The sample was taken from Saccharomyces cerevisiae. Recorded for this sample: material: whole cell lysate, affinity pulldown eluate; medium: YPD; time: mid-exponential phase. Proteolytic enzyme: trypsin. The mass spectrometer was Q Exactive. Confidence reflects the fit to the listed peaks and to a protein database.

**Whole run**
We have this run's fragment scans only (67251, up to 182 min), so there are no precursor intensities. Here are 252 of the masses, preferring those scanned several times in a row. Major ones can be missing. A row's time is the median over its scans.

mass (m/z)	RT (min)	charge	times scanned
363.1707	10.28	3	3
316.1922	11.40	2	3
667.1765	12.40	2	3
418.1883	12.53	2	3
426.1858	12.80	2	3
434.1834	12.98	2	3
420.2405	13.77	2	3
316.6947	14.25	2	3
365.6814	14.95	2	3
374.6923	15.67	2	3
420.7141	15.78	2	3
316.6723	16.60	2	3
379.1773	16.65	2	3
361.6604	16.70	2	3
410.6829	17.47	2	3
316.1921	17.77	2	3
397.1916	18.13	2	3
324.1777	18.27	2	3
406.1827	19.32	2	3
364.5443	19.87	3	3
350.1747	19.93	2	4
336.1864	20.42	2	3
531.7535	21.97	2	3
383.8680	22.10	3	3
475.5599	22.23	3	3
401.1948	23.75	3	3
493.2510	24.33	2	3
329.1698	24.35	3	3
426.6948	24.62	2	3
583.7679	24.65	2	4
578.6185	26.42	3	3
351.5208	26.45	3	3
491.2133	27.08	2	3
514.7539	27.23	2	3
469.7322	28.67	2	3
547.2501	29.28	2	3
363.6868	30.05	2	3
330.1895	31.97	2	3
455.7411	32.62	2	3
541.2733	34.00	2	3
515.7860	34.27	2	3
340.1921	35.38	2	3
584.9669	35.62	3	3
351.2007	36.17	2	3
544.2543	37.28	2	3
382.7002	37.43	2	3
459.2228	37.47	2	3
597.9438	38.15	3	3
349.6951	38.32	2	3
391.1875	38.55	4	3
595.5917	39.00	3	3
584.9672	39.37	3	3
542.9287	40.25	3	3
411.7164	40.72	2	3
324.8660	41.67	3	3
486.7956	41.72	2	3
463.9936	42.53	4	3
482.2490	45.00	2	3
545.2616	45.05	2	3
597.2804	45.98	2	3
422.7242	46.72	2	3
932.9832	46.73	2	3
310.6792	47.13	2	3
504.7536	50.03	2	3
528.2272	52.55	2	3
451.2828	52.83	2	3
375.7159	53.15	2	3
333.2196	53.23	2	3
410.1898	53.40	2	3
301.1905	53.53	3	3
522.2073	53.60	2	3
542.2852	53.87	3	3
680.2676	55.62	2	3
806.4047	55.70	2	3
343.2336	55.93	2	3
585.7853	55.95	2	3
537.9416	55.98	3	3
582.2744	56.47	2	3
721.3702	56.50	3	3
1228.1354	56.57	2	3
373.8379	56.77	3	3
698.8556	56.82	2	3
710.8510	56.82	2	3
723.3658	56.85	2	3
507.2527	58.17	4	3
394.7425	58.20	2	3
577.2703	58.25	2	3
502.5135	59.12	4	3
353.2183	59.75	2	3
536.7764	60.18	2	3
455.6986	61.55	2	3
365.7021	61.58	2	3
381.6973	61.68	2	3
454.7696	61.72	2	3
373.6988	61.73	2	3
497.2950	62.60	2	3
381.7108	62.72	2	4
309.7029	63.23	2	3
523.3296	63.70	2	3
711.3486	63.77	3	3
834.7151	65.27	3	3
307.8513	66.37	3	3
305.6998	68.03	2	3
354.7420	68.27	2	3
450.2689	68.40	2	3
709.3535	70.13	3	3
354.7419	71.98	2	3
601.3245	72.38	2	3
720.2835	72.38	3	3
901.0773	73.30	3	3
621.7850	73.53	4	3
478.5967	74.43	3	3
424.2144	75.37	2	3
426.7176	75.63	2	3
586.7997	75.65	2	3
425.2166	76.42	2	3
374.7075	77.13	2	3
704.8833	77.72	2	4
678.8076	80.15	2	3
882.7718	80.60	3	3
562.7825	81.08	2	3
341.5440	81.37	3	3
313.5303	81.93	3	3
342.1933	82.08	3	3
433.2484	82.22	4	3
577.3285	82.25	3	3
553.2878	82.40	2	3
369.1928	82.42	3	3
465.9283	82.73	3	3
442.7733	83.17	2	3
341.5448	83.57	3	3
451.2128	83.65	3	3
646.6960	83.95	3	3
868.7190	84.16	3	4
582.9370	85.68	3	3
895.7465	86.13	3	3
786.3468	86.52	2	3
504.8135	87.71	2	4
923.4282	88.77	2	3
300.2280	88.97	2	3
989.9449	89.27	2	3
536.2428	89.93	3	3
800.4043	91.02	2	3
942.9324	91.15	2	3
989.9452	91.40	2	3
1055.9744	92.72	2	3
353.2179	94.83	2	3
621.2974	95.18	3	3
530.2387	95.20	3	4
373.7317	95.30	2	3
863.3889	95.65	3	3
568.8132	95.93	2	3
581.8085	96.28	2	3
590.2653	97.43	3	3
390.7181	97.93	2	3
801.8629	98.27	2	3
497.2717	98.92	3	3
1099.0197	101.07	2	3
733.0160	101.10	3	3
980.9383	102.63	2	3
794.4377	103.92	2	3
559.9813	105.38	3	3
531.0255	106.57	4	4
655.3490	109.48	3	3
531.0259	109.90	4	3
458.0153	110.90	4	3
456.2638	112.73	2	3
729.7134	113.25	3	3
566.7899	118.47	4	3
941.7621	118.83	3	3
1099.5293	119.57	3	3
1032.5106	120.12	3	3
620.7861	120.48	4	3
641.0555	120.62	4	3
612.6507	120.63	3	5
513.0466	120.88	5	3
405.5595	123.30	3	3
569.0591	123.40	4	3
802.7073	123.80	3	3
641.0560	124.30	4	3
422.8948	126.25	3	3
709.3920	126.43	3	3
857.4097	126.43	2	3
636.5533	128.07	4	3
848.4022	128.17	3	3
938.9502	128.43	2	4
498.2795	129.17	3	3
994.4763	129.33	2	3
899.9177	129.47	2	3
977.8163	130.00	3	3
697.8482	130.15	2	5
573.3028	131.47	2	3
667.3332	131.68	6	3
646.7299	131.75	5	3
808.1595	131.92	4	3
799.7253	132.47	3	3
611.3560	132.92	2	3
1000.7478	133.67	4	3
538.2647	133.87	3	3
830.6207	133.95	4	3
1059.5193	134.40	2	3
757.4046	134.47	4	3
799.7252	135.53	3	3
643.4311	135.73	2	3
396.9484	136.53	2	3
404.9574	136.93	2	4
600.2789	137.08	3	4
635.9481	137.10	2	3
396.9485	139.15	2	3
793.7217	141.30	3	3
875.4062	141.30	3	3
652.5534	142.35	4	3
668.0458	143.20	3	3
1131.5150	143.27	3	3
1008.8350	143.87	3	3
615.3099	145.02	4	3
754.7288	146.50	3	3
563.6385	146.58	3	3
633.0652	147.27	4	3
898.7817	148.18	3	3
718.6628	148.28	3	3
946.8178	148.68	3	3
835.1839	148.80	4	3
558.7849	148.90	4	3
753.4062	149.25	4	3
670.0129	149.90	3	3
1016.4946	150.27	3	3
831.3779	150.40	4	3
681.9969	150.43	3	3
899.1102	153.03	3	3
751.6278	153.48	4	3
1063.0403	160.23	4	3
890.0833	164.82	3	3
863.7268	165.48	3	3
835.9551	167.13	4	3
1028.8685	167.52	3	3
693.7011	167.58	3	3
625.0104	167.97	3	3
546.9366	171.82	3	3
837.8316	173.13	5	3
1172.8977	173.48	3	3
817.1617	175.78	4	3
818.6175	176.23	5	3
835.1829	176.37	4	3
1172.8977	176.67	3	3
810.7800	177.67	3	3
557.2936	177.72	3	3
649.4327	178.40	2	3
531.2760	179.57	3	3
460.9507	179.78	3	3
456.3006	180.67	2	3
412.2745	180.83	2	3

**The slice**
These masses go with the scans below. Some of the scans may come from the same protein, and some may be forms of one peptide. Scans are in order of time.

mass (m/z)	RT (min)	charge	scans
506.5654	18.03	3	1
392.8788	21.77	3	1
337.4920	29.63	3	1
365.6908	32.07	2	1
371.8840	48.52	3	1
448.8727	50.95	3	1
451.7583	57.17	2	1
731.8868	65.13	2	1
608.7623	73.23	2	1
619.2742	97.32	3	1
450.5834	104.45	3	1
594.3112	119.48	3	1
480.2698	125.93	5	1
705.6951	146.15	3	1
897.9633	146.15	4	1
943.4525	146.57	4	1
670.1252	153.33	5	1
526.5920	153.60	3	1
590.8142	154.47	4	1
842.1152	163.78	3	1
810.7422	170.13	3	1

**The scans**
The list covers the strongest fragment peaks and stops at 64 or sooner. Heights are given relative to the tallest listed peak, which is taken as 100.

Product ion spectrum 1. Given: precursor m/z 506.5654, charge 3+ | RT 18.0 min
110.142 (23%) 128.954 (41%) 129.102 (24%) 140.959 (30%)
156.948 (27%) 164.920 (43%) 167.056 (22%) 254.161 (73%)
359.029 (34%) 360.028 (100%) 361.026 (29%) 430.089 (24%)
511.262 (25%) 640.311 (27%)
Hits:
  RPQEEESDNNATK	90%
Matched peaks:
m/z 129.102: y1-H2O
m/z 254.161: b2
m/z 511.262: b4
m/z 640.311: b5

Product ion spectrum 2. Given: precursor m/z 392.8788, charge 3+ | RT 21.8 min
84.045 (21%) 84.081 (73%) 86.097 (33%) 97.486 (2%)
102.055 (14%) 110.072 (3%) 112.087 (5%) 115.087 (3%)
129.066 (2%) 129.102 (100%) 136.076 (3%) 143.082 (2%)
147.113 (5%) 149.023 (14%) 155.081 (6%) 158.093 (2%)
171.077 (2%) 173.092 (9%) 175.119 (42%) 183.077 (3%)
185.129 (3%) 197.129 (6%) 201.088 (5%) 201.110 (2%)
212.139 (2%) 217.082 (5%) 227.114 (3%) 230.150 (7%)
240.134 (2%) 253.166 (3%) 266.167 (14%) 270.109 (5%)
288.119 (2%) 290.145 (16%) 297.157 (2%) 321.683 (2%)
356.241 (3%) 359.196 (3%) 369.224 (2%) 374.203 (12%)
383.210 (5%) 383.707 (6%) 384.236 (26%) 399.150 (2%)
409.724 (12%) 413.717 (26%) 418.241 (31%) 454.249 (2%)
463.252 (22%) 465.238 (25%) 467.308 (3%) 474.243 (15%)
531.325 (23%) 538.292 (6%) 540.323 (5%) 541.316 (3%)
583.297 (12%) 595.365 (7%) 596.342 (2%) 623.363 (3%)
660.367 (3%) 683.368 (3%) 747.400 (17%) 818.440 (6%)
Hits:
  TKEASELKDR	99%
Matched peaks:
m/z 84.045: imm. E-H2O
m/z 84.081: imm. K-NH3
m/z 86.097: imm. L/I
m/z 102.055: imm. E
m/z 112.087: imm. R-NH3
m/z 158.093: y1-NH3
m/z 175.119: y1
m/z 201.110: y3-NH3++
m/z 212.139: b2-H2O
m/z 230.150: b2
m/z 266.167: y4++
m/z 270.109: internal-EAS-H2O
m/z 288.119: internal-EAS
m/z 290.145: y2
m/z 321.683: y5-H2O++
m/z 359.196: b3
m/z 374.203: y6++
m/z 409.724: y7++
m/z 418.241: y3
m/z 465.238: y8-H2O++
m/z 474.243: y8++
m/z 531.325: y4
m/z 538.292: y9++
m/z 660.367: y5
m/z 747.400: y6
m/z 818.440: y7

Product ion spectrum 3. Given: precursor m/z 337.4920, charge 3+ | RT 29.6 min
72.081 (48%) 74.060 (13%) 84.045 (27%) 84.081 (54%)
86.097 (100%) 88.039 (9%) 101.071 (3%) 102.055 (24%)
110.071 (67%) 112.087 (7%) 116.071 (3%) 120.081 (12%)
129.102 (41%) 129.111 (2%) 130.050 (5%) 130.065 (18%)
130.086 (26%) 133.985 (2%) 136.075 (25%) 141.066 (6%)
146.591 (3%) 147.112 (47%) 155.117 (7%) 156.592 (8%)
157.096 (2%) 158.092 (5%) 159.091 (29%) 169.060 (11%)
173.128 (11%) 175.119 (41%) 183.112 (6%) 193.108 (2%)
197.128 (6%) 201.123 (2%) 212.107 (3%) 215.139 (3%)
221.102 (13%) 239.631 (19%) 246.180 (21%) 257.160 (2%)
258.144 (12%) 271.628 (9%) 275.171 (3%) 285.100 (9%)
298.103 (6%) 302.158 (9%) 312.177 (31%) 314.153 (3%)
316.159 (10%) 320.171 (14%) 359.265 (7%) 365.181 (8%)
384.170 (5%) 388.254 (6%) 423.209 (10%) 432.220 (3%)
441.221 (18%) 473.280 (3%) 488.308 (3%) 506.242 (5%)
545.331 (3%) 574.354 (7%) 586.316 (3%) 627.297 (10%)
Hits:
  HM[Oxidation]VWEHR	99%
Matched peaks:
m/z 72.081: imm. V
m/z 84.045: imm. E-H2O
m/z 102.055: imm. E
m/z 110.071: imm. H
m/z 112.087: imm. R-NH3
m/z 156.592: y2++
m/z 158.092: y1-NH3
m/z 159.091: imm. W
m/z 175.119: y1
m/z 212.107: y3-H2O++
m/z 221.102: b2-CH4SO
m/z 285.100: b2
m/z 312.177: y2
m/z 314.153: y4++
m/z 316.159: parent-CH4SO+++
m/z 320.171: b3-CH4SO
m/z 384.170: b3
m/z 423.209: y3-H2O
m/z 441.221: y3
m/z 627.297: y4

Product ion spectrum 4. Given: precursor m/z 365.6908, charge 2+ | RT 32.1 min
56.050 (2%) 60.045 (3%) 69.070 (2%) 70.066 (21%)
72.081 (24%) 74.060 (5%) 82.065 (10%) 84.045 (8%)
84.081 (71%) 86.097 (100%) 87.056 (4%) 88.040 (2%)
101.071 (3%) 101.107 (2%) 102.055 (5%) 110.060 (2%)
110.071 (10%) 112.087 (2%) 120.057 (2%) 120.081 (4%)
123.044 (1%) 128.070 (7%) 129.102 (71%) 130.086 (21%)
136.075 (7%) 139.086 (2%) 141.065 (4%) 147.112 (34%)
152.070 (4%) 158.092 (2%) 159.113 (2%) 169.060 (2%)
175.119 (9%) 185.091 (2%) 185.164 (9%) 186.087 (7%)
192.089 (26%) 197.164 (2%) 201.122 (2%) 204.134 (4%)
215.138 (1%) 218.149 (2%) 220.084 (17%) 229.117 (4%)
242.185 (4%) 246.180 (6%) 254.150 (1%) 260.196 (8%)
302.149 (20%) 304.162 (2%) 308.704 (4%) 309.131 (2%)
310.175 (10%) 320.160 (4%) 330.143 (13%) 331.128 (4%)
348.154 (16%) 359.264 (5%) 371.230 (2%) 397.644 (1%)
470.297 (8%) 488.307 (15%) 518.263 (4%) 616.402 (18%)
Hits: no confident match

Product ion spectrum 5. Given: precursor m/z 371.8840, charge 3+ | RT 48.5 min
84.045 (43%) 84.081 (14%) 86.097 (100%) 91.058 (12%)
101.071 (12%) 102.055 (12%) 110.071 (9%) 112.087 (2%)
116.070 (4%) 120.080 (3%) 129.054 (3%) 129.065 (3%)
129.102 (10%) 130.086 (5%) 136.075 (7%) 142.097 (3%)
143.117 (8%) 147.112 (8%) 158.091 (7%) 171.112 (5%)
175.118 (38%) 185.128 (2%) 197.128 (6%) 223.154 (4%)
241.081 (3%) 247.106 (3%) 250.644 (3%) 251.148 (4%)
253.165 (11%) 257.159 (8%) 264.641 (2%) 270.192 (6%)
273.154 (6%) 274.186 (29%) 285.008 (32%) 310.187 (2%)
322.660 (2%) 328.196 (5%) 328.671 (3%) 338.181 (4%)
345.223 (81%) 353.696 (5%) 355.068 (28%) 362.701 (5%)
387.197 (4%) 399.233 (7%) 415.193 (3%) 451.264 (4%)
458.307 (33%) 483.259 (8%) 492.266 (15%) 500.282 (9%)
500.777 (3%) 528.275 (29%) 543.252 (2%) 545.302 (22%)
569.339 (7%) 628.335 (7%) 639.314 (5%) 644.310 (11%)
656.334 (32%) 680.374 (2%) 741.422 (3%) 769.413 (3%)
Hits:
  IREEQLAVR	99%
Matched peaks:
m/z 84.045: imm. E-H2O
m/z 86.097: imm. L/I
m/z 101.071: imm. Q
m/z 102.055: imm. E
m/z 112.087: imm. R-NH3
m/z 143.117: internal-AV-CO
m/z 158.091: y1-NH3
m/z 171.112: internal-AV
m/z 175.118: y1
m/z 185.128: internal-LA
m/z 253.165: b2-NH3
m/z 257.159: y2-NH3
m/z 264.641: b4++
m/z 270.192: b2
m/z 274.186: y2
m/z 328.196: y3-NH3
m/z 328.671: b5++
m/z 345.223: y3
m/z 399.233: b3
m/z 415.193: internal-REE
m/z 458.307: y4
m/z 492.266: y8-NH3++
m/z 500.282: a4
m/z 500.777: y8++
m/z 528.275: b4
m/z 543.252: internal-REEQ
m/z 569.339: y5-NH3
m/z 628.335: a5
m/z 639.314: b5-NH3
m/z 656.334: b5
m/z 741.422: a6
m/z 769.413: b6

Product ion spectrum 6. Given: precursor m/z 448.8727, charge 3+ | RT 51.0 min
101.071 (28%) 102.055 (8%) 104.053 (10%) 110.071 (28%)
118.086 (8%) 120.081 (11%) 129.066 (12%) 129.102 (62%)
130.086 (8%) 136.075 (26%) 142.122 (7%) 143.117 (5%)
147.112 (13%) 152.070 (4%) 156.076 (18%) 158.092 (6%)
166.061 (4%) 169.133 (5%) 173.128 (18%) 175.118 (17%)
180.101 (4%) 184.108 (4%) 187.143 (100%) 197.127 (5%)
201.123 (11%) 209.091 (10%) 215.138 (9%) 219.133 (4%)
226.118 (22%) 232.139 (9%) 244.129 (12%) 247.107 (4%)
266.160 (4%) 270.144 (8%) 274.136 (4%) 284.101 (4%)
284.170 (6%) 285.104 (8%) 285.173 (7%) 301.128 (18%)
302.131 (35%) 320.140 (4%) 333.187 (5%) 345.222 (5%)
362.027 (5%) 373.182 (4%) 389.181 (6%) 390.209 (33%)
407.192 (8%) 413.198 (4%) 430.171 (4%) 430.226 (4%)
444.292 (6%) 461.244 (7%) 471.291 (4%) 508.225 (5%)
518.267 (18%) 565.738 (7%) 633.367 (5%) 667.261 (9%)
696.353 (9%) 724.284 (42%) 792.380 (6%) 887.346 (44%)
Hits:
  TIDKYGC[Methylthio]GAGGTR	99%
Matched peaks:
m/z 101.071: internal-GA-CO
m/z 129.066: internal-GA
m/z 136.075: imm. Y
m/z 158.092: y1-NH3
m/z 175.118: y1
m/z 187.143: a2
m/z 197.127: b2-H2O
m/z 215.138: b2
m/z 244.129: internal-DK
m/z 333.187: y3
m/z 373.182: y4-NH3
m/z 390.209: y4
m/z 407.192: internal-DKY
m/z 461.244: y5
m/z 508.225: y10++
m/z 518.267: y6
m/z 565.738: y11++
m/z 667.261: y7
m/z 724.284: y8
m/z 887.346: y9

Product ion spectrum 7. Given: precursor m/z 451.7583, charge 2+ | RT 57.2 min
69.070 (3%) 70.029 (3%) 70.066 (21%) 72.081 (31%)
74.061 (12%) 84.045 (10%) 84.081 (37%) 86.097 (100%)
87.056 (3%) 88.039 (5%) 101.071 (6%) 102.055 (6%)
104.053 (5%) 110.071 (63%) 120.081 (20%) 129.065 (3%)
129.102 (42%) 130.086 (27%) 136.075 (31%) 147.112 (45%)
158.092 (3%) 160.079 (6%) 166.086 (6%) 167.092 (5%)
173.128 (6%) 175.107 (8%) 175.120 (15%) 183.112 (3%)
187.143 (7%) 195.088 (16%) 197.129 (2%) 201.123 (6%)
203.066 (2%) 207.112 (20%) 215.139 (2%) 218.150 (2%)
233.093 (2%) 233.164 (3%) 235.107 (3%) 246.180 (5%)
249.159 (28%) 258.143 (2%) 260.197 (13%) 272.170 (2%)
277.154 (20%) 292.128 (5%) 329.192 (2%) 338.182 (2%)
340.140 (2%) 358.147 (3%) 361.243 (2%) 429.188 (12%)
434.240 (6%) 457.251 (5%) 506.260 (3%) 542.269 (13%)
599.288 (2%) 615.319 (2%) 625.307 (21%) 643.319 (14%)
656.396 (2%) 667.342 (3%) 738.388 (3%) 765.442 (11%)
Hits:
  HGYALTIK	99%
Matched peaks:
m/z 74.061: imm. T
m/z 84.081: imm. K-NH3
m/z 86.097: imm. L/I
m/z 110.071: imm. H
m/z 129.102: y1-H2O
m/z 130.086: y1-NH3
m/z 136.075: imm. Y
m/z 147.112: y1
m/z 167.092: a2
m/z 187.143: internal-LT-CO
m/z 195.088: b2
m/z 197.129: internal-LT-H2O
m/z 207.112: internal-YA-CO
m/z 215.139: internal-LT
m/z 235.107: internal-YA
m/z 260.197: y2
m/z 292.128: internal-GYA
m/z 340.140: b3-H2O
m/z 358.147: b3
m/z 361.243: y3
m/z 429.188: b4
m/z 542.269: b5
m/z 615.319: a6
m/z 625.307: b6-H2O
m/z 643.319: b6
m/z 738.388: b7-H2O
m/z 765.442: y7

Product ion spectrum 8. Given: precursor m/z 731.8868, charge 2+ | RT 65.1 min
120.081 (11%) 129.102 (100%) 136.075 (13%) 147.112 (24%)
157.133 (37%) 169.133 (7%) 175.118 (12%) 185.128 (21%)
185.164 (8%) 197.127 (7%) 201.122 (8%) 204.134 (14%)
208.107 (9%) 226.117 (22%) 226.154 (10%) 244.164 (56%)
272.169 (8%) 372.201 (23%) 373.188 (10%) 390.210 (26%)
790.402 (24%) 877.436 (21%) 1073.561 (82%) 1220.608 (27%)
Hits:
  KNFPVSPNYTAPK	99%
Matched peaks:
m/z 120.081: imm. F
m/z 129.102: y1-H2O
m/z 136.075: imm. Y
m/z 147.112: y1
m/z 169.133: internal-PV-CO
m/z 197.127: internal-PV
m/z 226.117: b2-NH3
m/z 226.154: y2-H2O
m/z 244.164: y2
m/z 372.201: b3-H2O
m/z 373.188: b3-NH3
m/z 390.210: b3
m/z 790.402: y7
m/z 877.436: y8
m/z 1073.561: y10

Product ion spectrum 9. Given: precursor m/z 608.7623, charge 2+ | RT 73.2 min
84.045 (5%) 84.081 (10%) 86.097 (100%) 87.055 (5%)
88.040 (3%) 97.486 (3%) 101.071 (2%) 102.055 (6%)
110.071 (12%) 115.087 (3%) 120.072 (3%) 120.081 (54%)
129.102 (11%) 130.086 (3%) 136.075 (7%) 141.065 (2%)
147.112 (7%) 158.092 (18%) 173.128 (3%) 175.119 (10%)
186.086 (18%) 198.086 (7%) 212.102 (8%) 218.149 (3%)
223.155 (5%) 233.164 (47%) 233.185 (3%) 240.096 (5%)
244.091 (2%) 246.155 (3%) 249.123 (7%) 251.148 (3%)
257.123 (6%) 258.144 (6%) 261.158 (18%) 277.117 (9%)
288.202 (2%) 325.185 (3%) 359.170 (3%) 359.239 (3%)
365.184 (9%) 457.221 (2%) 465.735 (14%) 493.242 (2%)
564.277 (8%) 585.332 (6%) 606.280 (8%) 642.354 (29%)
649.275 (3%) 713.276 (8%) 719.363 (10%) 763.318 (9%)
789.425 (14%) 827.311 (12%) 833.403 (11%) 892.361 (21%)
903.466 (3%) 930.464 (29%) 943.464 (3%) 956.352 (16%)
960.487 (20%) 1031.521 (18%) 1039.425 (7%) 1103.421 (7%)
Hits:
  IFENC[Methylthio]AQM[Oxidation]AK	99%
Matched peaks:
m/z 84.045: imm. E-H2O
m/z 84.081: imm. K-NH3
m/z 86.097: imm. L/I
m/z 87.055: imm. N
m/z 101.071: imm. Q
m/z 102.055: imm. E
m/z 120.081: imm. F
m/z 129.102: y1-H2O
m/z 130.086: y1-NH3
m/z 147.112: y1
m/z 218.149: y2
m/z 233.164: a2
m/z 244.091: internal-EN
m/z 249.123: internal-FE-CO
m/z 261.158: b2
m/z 277.117: internal-FE
m/z 365.184: y3
m/z 493.242: y4
m/z 564.277: y5
m/z 649.275: y6-CH4SO
m/z 713.276: y6
m/z 763.318: y7-CH4SO
m/z 827.311: y7
m/z 892.361: y8-CH4SO
m/z 956.352: y8
m/z 1039.425: y9-CH4SO
m/z 1103.421: y9

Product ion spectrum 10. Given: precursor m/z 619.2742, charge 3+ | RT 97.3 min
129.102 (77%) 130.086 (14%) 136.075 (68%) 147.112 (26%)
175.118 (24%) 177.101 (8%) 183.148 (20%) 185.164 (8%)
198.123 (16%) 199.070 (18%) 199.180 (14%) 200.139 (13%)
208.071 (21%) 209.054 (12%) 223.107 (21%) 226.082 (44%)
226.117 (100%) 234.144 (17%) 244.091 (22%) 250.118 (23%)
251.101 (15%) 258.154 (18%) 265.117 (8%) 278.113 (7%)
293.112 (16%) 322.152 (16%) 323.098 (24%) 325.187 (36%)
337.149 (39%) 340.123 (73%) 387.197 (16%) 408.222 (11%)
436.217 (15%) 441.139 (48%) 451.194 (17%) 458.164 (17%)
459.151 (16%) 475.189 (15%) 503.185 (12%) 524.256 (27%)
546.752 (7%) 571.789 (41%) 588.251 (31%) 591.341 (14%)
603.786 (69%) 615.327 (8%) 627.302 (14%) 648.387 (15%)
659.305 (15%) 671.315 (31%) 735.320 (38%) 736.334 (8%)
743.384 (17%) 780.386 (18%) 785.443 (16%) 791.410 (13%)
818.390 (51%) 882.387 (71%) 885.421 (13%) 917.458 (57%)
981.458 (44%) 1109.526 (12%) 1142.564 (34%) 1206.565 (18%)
Hits:
  ENNYEPQVFFHEM[Oxidation]R	99%
Matched peaks:
m/z 136.075: imm. Y
m/z 175.118: y1
m/z 226.082: b2-H2O
m/z 244.091: b2
m/z 258.154: y2-CH4SO
m/z 322.152: y2
m/z 325.187: internal-PQV
m/z 340.123: b3-H2O
m/z 387.197: y3-CH4SO
m/z 451.194: y3
m/z 503.185: b4-H2O
m/z 524.256: y4-CH4SO
m/z 546.752: y8-NH3++
m/z 571.789: y9-CH4SO++
m/z 588.251: y4
m/z 603.786: y9++
m/z 659.305: y10-H2O++
m/z 735.320: y5
m/z 818.390: y6-CH4SO
m/z 882.387: y6
m/z 917.458: y7-CH4SO
m/z 981.458: y7
m/z 1142.564: y9-CH4SO
m/z 1206.565: y9

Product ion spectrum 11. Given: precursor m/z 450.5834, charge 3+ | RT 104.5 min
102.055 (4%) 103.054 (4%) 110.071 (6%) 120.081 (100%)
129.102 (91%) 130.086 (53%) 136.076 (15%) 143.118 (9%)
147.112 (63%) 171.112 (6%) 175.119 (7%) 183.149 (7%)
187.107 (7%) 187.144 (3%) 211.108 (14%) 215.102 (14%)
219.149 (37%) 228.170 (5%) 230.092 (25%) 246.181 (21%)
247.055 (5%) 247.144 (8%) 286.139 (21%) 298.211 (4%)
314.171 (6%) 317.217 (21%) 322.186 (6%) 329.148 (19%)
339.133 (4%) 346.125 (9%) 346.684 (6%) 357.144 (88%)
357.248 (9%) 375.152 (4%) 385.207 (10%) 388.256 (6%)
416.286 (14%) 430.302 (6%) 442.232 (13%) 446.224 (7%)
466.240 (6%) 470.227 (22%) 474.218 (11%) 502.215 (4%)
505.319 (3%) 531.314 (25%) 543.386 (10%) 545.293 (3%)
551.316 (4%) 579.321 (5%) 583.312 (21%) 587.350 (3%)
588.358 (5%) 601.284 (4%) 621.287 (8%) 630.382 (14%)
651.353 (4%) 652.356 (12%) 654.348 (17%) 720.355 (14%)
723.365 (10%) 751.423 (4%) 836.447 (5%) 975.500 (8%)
Hits:
  FVKPC[Methylthio]VVDVAVK	99%
Matched peaks:
m/z 120.081: imm. F
m/z 129.102: y1-H2O
m/z 130.086: y1-NH3
m/z 147.112: y1
m/z 219.149: a2
m/z 228.170: y2-H2O
m/z 246.181: y2
m/z 247.144: b2
m/z 286.139: internal-DVA
m/z 314.171: internal-VVD
m/z 317.217: y3
m/z 346.125: internal-PC[Methylthio]V
m/z 375.152: internal-KPC[Methylthio]
m/z 385.207: internal-VDVA
m/z 416.286: y4
m/z 474.218: internal-VKPC[Methylthio]
m/z 531.314: y5
m/z 621.287: b5
m/z 630.382: y6
m/z 720.355: b6
m/z 975.500: y9

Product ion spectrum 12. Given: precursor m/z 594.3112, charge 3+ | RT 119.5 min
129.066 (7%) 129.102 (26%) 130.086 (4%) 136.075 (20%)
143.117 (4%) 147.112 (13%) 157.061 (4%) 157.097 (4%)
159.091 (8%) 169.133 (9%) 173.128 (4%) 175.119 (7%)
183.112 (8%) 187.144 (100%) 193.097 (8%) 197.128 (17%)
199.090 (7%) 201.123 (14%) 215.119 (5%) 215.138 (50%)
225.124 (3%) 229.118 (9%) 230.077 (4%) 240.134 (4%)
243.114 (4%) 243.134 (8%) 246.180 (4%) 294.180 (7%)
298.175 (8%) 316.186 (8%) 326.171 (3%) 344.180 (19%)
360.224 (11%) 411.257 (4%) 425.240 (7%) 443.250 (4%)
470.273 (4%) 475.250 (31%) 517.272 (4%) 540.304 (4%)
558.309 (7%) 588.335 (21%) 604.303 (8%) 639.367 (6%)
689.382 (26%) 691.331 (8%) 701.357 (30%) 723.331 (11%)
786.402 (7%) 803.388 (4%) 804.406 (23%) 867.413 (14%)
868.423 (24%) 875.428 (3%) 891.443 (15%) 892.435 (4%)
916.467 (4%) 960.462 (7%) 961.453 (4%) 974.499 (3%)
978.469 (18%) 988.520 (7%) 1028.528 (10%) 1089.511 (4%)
Hits: no reliable match

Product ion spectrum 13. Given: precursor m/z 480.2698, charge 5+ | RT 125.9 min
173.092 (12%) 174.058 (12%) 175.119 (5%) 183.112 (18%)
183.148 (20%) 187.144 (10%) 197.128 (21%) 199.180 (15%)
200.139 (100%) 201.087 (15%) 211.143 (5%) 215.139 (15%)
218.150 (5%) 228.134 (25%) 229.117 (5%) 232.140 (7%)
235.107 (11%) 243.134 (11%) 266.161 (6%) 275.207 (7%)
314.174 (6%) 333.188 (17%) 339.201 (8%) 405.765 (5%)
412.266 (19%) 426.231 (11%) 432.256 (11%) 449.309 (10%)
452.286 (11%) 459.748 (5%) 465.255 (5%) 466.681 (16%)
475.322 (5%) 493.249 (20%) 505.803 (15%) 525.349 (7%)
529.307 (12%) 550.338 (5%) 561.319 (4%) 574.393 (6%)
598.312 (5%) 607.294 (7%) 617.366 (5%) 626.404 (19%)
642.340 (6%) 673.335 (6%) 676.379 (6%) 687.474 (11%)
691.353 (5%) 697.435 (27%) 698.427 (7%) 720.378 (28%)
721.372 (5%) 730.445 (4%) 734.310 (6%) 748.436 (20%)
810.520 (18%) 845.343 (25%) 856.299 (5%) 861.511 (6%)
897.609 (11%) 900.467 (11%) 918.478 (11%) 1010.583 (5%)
Hits:
  NIAGHNIPTLNLEAELATLHKK	99%
Matched peaks:
m/z 173.092: internal-AT
m/z 183.148: internal-IP-CO
m/z 187.144: internal-TL-CO
m/z 197.128: internal-TL-H2O
m/z 200.139: a2
m/z 201.087: internal-EA
m/z 211.143: internal-IP
m/z 215.139: internal-TL
m/z 228.134: b2
m/z 243.134: internal-LE
m/z 266.161: internal-HK
m/z 275.207: y2
m/z 405.765: y7++
m/z 412.266: y3
m/z 426.231: internal-NIPT
m/z 465.255: a5
m/z 493.249: b5
m/z 505.803: y9++
m/z 525.349: y4
m/z 561.319: y10-H2O++
m/z 607.294: b6
m/z 697.435: y6
m/z 720.378: b7
m/z 721.372: b14-NH3++
m/z 810.520: y7
m/z 900.467: b9-H2O
m/z 918.478: b9
Likely co-fragmented peptide: NLIDSPILVSLKK/3 at m/z 480.63, with y4 475.322, y5 574.393, y6 687.474, y8 897.609

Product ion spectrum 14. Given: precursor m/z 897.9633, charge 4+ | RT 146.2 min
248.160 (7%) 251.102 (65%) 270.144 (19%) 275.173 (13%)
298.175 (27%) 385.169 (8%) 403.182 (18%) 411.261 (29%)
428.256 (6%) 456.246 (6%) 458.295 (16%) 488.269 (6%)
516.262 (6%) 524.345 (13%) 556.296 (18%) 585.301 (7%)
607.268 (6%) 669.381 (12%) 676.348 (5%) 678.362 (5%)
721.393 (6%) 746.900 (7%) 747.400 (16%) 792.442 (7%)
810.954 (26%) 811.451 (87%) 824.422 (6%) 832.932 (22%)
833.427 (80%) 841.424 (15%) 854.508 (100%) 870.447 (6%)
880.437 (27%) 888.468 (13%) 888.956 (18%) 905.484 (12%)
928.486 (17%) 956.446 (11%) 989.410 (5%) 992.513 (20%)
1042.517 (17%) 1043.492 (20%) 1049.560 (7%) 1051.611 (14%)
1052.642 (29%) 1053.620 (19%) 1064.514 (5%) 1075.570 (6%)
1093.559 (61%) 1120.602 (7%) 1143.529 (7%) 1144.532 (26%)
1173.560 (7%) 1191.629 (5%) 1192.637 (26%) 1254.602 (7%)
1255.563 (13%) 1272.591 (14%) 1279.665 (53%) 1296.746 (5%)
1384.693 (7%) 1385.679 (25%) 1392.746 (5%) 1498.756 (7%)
Hits:
  SYVNTEDEIIDQKVEELSSLNQSIPGKNPITK	60%
Matched peaks:
m/z 248.160: y2
m/z 251.102: b2
m/z 458.295: y4
m/z 792.442: y15++
m/z 854.508: y8

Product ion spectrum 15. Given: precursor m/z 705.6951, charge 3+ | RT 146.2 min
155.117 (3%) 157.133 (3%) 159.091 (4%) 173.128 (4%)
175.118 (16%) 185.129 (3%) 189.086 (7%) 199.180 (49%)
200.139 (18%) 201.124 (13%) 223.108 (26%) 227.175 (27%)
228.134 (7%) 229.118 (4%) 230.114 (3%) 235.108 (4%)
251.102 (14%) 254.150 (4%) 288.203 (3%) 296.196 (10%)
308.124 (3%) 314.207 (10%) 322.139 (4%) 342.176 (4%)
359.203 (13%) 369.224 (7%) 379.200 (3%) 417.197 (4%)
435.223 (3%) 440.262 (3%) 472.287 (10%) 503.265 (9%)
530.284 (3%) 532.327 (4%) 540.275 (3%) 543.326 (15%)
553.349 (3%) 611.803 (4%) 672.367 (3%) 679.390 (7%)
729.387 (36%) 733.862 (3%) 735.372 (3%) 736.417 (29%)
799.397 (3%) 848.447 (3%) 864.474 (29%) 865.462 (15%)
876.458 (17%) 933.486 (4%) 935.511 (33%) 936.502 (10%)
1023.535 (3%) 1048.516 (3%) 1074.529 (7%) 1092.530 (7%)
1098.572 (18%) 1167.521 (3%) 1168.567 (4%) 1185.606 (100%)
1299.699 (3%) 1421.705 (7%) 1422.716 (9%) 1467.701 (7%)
Hits:
  SYGVLKPDMTFFGEALPSR	90%
Matched peaks:
m/z 175.118: y1
m/z 223.108: a2
m/z 228.134: y4-NH3++
m/z 251.102: b2
m/z 308.124: b3
m/z 342.176: y3-NH3
m/z 359.203: y3
m/z 472.287: y4
m/z 503.265: y9-H2O++
m/z 543.326: y5
m/z 672.367: y6
m/z 729.387: y7
m/z 876.458: y8
m/z 1074.529: b10-H2O
m/z 1092.530: b10
m/z 1467.701: y13
Likely co-fragmented peptide: IISYAQGFMLIR/2 at m/z 706.39, with b2 227.175, y2 288.203, b3 314.207, y4 532.327, y5 679.390, y6 736.417, y7 864.474, y8 935.511, y9 1098.572, y10 1185.606

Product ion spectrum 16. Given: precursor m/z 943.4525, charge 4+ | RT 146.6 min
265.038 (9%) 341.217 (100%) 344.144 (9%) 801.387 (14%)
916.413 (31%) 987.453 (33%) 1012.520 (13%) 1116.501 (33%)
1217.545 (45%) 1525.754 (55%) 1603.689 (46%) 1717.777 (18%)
Hits:
  LVQIAEEESDKEIQDLDVIEEQTEADDLSHMAK	60%
Matched peaks:
m/z 341.217: b3
m/z 344.144: internal-DLD
m/z 801.387: y7
m/z 916.413: y8
m/z 987.453: y9
m/z 1116.501: y10
m/z 1217.545: y11
m/z 1603.689: y14

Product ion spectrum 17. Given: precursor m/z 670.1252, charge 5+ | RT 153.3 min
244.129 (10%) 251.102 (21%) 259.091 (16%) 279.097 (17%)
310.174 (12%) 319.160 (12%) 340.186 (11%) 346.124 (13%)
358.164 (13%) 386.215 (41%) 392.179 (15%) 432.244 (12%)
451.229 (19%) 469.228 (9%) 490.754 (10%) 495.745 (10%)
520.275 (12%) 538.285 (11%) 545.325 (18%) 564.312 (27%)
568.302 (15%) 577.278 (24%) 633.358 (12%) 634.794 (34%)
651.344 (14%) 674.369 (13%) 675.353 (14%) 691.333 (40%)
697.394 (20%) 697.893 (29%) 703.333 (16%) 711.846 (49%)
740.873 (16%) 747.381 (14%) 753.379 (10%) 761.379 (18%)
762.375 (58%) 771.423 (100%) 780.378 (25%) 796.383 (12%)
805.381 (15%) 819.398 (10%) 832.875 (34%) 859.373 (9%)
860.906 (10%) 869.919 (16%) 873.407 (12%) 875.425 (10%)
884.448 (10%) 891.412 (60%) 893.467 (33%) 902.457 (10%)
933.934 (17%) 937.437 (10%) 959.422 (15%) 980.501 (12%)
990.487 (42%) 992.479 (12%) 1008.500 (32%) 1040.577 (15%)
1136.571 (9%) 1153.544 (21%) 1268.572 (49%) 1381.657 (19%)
Hits:
  ALEHLSEIDKDGNVSEEVIDYVESHDLYK	99%
Matched peaks:
m/z 244.129: internal-DK
m/z 251.102: internal-DY-CO
m/z 259.091: internal-EE
m/z 279.097: internal-DY
m/z 310.174: y2
m/z 346.124: internal-SEE
m/z 392.179: internal-IDY
m/z 451.229: b4
m/z 495.745: y8++
m/z 520.275: y4-H2O
m/z 538.285: y4
m/z 564.312: b5
m/z 577.278: y9++
m/z 634.794: y10++
m/z 651.344: b6
m/z 675.353: y5
m/z 691.333: y11++
m/z 703.333: b13-NH3++
m/z 711.846: b13++
m/z 740.873: y12++
m/z 761.379: b14++
m/z 762.375: y6
m/z 780.378: b7
m/z 796.383: b15-NH3++
m/z 805.381: y13++
m/z 819.398: b22+++
m/z 860.906: b16-NH3++
m/z 869.919: y14++
m/z 873.407: y7-H2O
m/z 891.412: y7
m/z 893.467: b8
m/z 933.934: b17++
m/z 980.501: a9
m/z 990.487: y8
m/z 1008.500: b9
m/z 1153.544: y9
m/z 1268.572: y10
m/z 1381.657: y11

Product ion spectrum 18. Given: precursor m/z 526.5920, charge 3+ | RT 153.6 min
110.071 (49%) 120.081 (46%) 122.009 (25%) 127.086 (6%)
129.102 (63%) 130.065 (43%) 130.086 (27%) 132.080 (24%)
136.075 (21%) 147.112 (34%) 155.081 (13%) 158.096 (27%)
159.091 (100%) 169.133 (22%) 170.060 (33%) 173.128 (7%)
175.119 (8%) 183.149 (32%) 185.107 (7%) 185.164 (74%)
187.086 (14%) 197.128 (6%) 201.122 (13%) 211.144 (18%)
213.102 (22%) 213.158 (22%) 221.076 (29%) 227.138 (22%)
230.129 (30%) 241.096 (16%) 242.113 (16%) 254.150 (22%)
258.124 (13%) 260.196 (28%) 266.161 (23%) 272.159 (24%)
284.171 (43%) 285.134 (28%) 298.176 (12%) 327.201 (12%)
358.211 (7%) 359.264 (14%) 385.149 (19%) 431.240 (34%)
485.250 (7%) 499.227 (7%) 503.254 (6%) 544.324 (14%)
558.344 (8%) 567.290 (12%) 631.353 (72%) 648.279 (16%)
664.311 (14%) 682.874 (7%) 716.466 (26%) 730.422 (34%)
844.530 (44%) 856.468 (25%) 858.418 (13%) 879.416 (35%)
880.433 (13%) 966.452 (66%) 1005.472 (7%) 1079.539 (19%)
Hits:
  WASGPLSC[Methylthio]VSIFHK	99%
Matched peaks:
m/z 110.071: imm. H
m/z 120.081: imm. F
m/z 129.102: y1-H2O
m/z 130.086: y1-NH3
m/z 147.112: y1
m/z 159.091: imm. W
m/z 230.129: a2
m/z 242.113: internal-SGP
m/z 258.124: b2
m/z 266.161: y2-H2O
m/z 284.171: y2
m/z 298.176: internal-PLS
m/z 431.240: y3
m/z 485.250: internal-SIFH
m/z 499.227: b5
m/z 544.324: y4
m/z 631.353: y5
m/z 730.422: y6
m/z 879.416: y7
m/z 966.452: y8
m/z 1079.539: y9

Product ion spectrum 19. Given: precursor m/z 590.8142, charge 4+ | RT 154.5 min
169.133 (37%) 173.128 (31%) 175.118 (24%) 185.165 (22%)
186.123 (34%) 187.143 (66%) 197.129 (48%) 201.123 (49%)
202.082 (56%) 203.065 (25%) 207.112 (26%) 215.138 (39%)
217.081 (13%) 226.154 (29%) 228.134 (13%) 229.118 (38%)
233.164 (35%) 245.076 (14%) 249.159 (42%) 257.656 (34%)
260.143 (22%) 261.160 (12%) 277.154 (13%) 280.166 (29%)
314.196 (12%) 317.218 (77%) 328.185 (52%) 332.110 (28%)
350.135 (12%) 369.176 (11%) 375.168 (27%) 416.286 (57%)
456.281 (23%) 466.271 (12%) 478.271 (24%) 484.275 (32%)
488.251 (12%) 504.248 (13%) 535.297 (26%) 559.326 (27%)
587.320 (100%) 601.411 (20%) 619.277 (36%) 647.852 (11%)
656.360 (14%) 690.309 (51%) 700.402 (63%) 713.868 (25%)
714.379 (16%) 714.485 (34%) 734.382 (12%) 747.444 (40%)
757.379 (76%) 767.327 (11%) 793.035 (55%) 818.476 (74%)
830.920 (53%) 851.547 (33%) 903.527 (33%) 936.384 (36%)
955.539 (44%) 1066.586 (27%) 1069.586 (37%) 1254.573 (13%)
Hits:
  MKDLVIFSDELNHASMIVGIK	99%
Matched peaks:
m/z 260.143: b2
m/z 317.218: y3
m/z 328.185: internal-DLV
m/z 332.110: internal-SDE
m/z 350.135: internal-FSD
m/z 375.168: b3
m/z 416.286: y4
m/z 456.281: internal-KDLV
m/z 478.271: y9++
m/z 488.251: b4
m/z 535.297: y10++
m/z 559.326: a5
m/z 587.320: b5
m/z 647.852: y12-NH3++
m/z 656.360: y12++
m/z 700.402: b6
m/z 713.868: y13++
m/z 747.444: y7
m/z 757.379: y14++
m/z 818.476: y8
m/z 830.920: y15++
m/z 955.539: y9
m/z 1069.586: y10

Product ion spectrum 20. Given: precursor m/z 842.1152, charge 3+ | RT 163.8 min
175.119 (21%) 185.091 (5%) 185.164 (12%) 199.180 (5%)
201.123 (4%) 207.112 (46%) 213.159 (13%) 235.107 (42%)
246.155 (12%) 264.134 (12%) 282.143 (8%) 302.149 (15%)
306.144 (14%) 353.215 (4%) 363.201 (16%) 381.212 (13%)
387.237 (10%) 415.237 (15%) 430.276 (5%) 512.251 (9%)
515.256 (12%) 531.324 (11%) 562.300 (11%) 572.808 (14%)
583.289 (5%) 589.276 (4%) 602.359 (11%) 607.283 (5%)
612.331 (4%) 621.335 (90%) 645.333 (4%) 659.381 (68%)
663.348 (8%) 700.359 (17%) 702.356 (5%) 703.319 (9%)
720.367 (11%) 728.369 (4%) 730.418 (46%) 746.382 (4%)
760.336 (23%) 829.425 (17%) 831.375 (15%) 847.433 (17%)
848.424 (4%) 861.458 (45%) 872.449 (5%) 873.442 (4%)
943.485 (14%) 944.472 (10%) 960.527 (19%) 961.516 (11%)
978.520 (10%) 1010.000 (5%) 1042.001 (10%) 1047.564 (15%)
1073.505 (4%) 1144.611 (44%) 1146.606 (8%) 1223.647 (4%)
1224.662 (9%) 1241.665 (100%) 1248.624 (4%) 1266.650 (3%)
Hits:
  SFAPGFIFTTTLPPSVMAGATAAIR	99%
Matched peaks:
m/z 175.119: y1
m/z 185.091: internal-PS
m/z 207.112: a2
m/z 235.107: b2
m/z 264.134: internal-PPS-H2O
m/z 282.143: internal-PPS
m/z 302.149: internal-PGF
m/z 306.144: b3
m/z 381.212: internal-PPSV
m/z 430.276: y4
m/z 512.251: internal-PPSVM
m/z 531.324: y5
m/z 562.300: internal-PGFIF
m/z 572.808: y12++
m/z 583.289: internal-PPSVMA
m/z 589.276: b6-H2O
m/z 602.359: y6
m/z 607.283: b6
m/z 612.331: y13-H2O++
m/z 621.335: y13++
m/z 659.381: y7
m/z 663.348: internal-PGFIFT
m/z 702.356: b7-H2O
m/z 720.367: b7
m/z 730.418: y8
m/z 861.458: y9
m/z 960.527: y10
m/z 1047.564: y11
m/z 1144.611: y12
m/z 1223.647: y13-H2O
m/z 1241.665: y13

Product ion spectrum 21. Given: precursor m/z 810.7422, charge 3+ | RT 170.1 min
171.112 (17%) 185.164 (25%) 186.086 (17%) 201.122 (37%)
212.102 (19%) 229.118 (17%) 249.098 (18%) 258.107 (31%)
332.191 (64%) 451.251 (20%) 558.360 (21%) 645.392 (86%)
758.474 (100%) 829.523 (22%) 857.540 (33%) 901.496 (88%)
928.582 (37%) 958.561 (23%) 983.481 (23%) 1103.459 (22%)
Hits:
  EGALVFSSC[Methylthio]YVANDAVLSLLGQK	90%
Matched peaks:
m/z 171.112: internal-VA
m/z 186.086: internal-AN
m/z 201.122: internal-LS
m/z 258.107: b3
m/z 332.191: y3
m/z 558.360: y5
m/z 645.392: y6
m/z 758.474: y7
m/z 857.540: y8
m/z 928.582: y9
m/z 1103.459: b10

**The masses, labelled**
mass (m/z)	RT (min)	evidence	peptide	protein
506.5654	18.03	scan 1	RPQEEESDNNATK	HST1
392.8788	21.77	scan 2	TKEASELKDR	MGE1
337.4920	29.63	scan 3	HM[Oxidation]VWEHR	MNN10
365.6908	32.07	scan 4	unknown	-
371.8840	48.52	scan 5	IREEQLAVR	ERG5
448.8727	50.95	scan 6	TIDKYGC[Methylthio]GAGGTR	HEM1
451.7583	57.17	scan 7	HGYALTIK	MNN10
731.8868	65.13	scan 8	KNFPVSPNYTAPK	ERG5
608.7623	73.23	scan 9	IFENC[Methylthio]AQM[Oxidation]AK	ERG5
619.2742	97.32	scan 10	ENNYEPQVFFHEM[Oxidation]R	ERG5
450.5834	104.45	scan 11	FVKPC[Methylthio]VVDVAVK	ERG5
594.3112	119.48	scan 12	unknown	-
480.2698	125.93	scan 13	NIAGHNIPTLNLEAELATLHKK	HEM1
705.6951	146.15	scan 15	SYGVLKPDMTFFGEALPSR	HST1
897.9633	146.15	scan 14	SYVNTEDEIIDQKVEELSSLNQSIPGKNPITK (uncertain)	ITR2, if the peptide is right
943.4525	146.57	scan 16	LVQIAEEESDKEIQDLDVIEEQTEADDLSHMAK (uncertain)	OPY2, if the peptide is right
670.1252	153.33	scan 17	ALEHLSEIDKDGNVSEEVIDYVESHDLYK	IKI3
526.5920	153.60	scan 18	WASGPLSC[Methylthio]VSIFHK	ERG5
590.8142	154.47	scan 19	MKDLVIFSDELNHASMIVGIK	HEM1
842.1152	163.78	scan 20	SFAPGFIFTTTLPPSVMAGATAAIR	HEM1
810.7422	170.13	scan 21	EGALVFSSC[Methylthio]YVANDAVLSLLGQK	HEM1

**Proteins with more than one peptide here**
- Scans 1 and 15: 2 peptides of NAD-dependent protein deacetylase HST1 (HST1, P53685). These scans cover residues 34-46 and 375-393 of its 503 residues.
- Scans 3 and 7: 2 peptides of Probable alpha-1,6-mannosyltransferase MNN10 (MNN10, P50108). These scans cover residues 160-167 and 296-302 of its 393 residues.
- Scans 5, 8, 9, 10, 11 and 18: 6 peptides of C-22 sterol desaturase ERG5 (ERG5, P54781). These scans cover residues 100-113, 133-144, 199-212, 274-283, 362-370 and 412-424 of its 538 residues.
- Scans 6, 13, 19, 20 and 21: 5 peptides of 5-aminolevulinate synthase, mitochondrial (HEM1, P09950). These scans cover residues 139-217 and 358-382 of its 548 residues.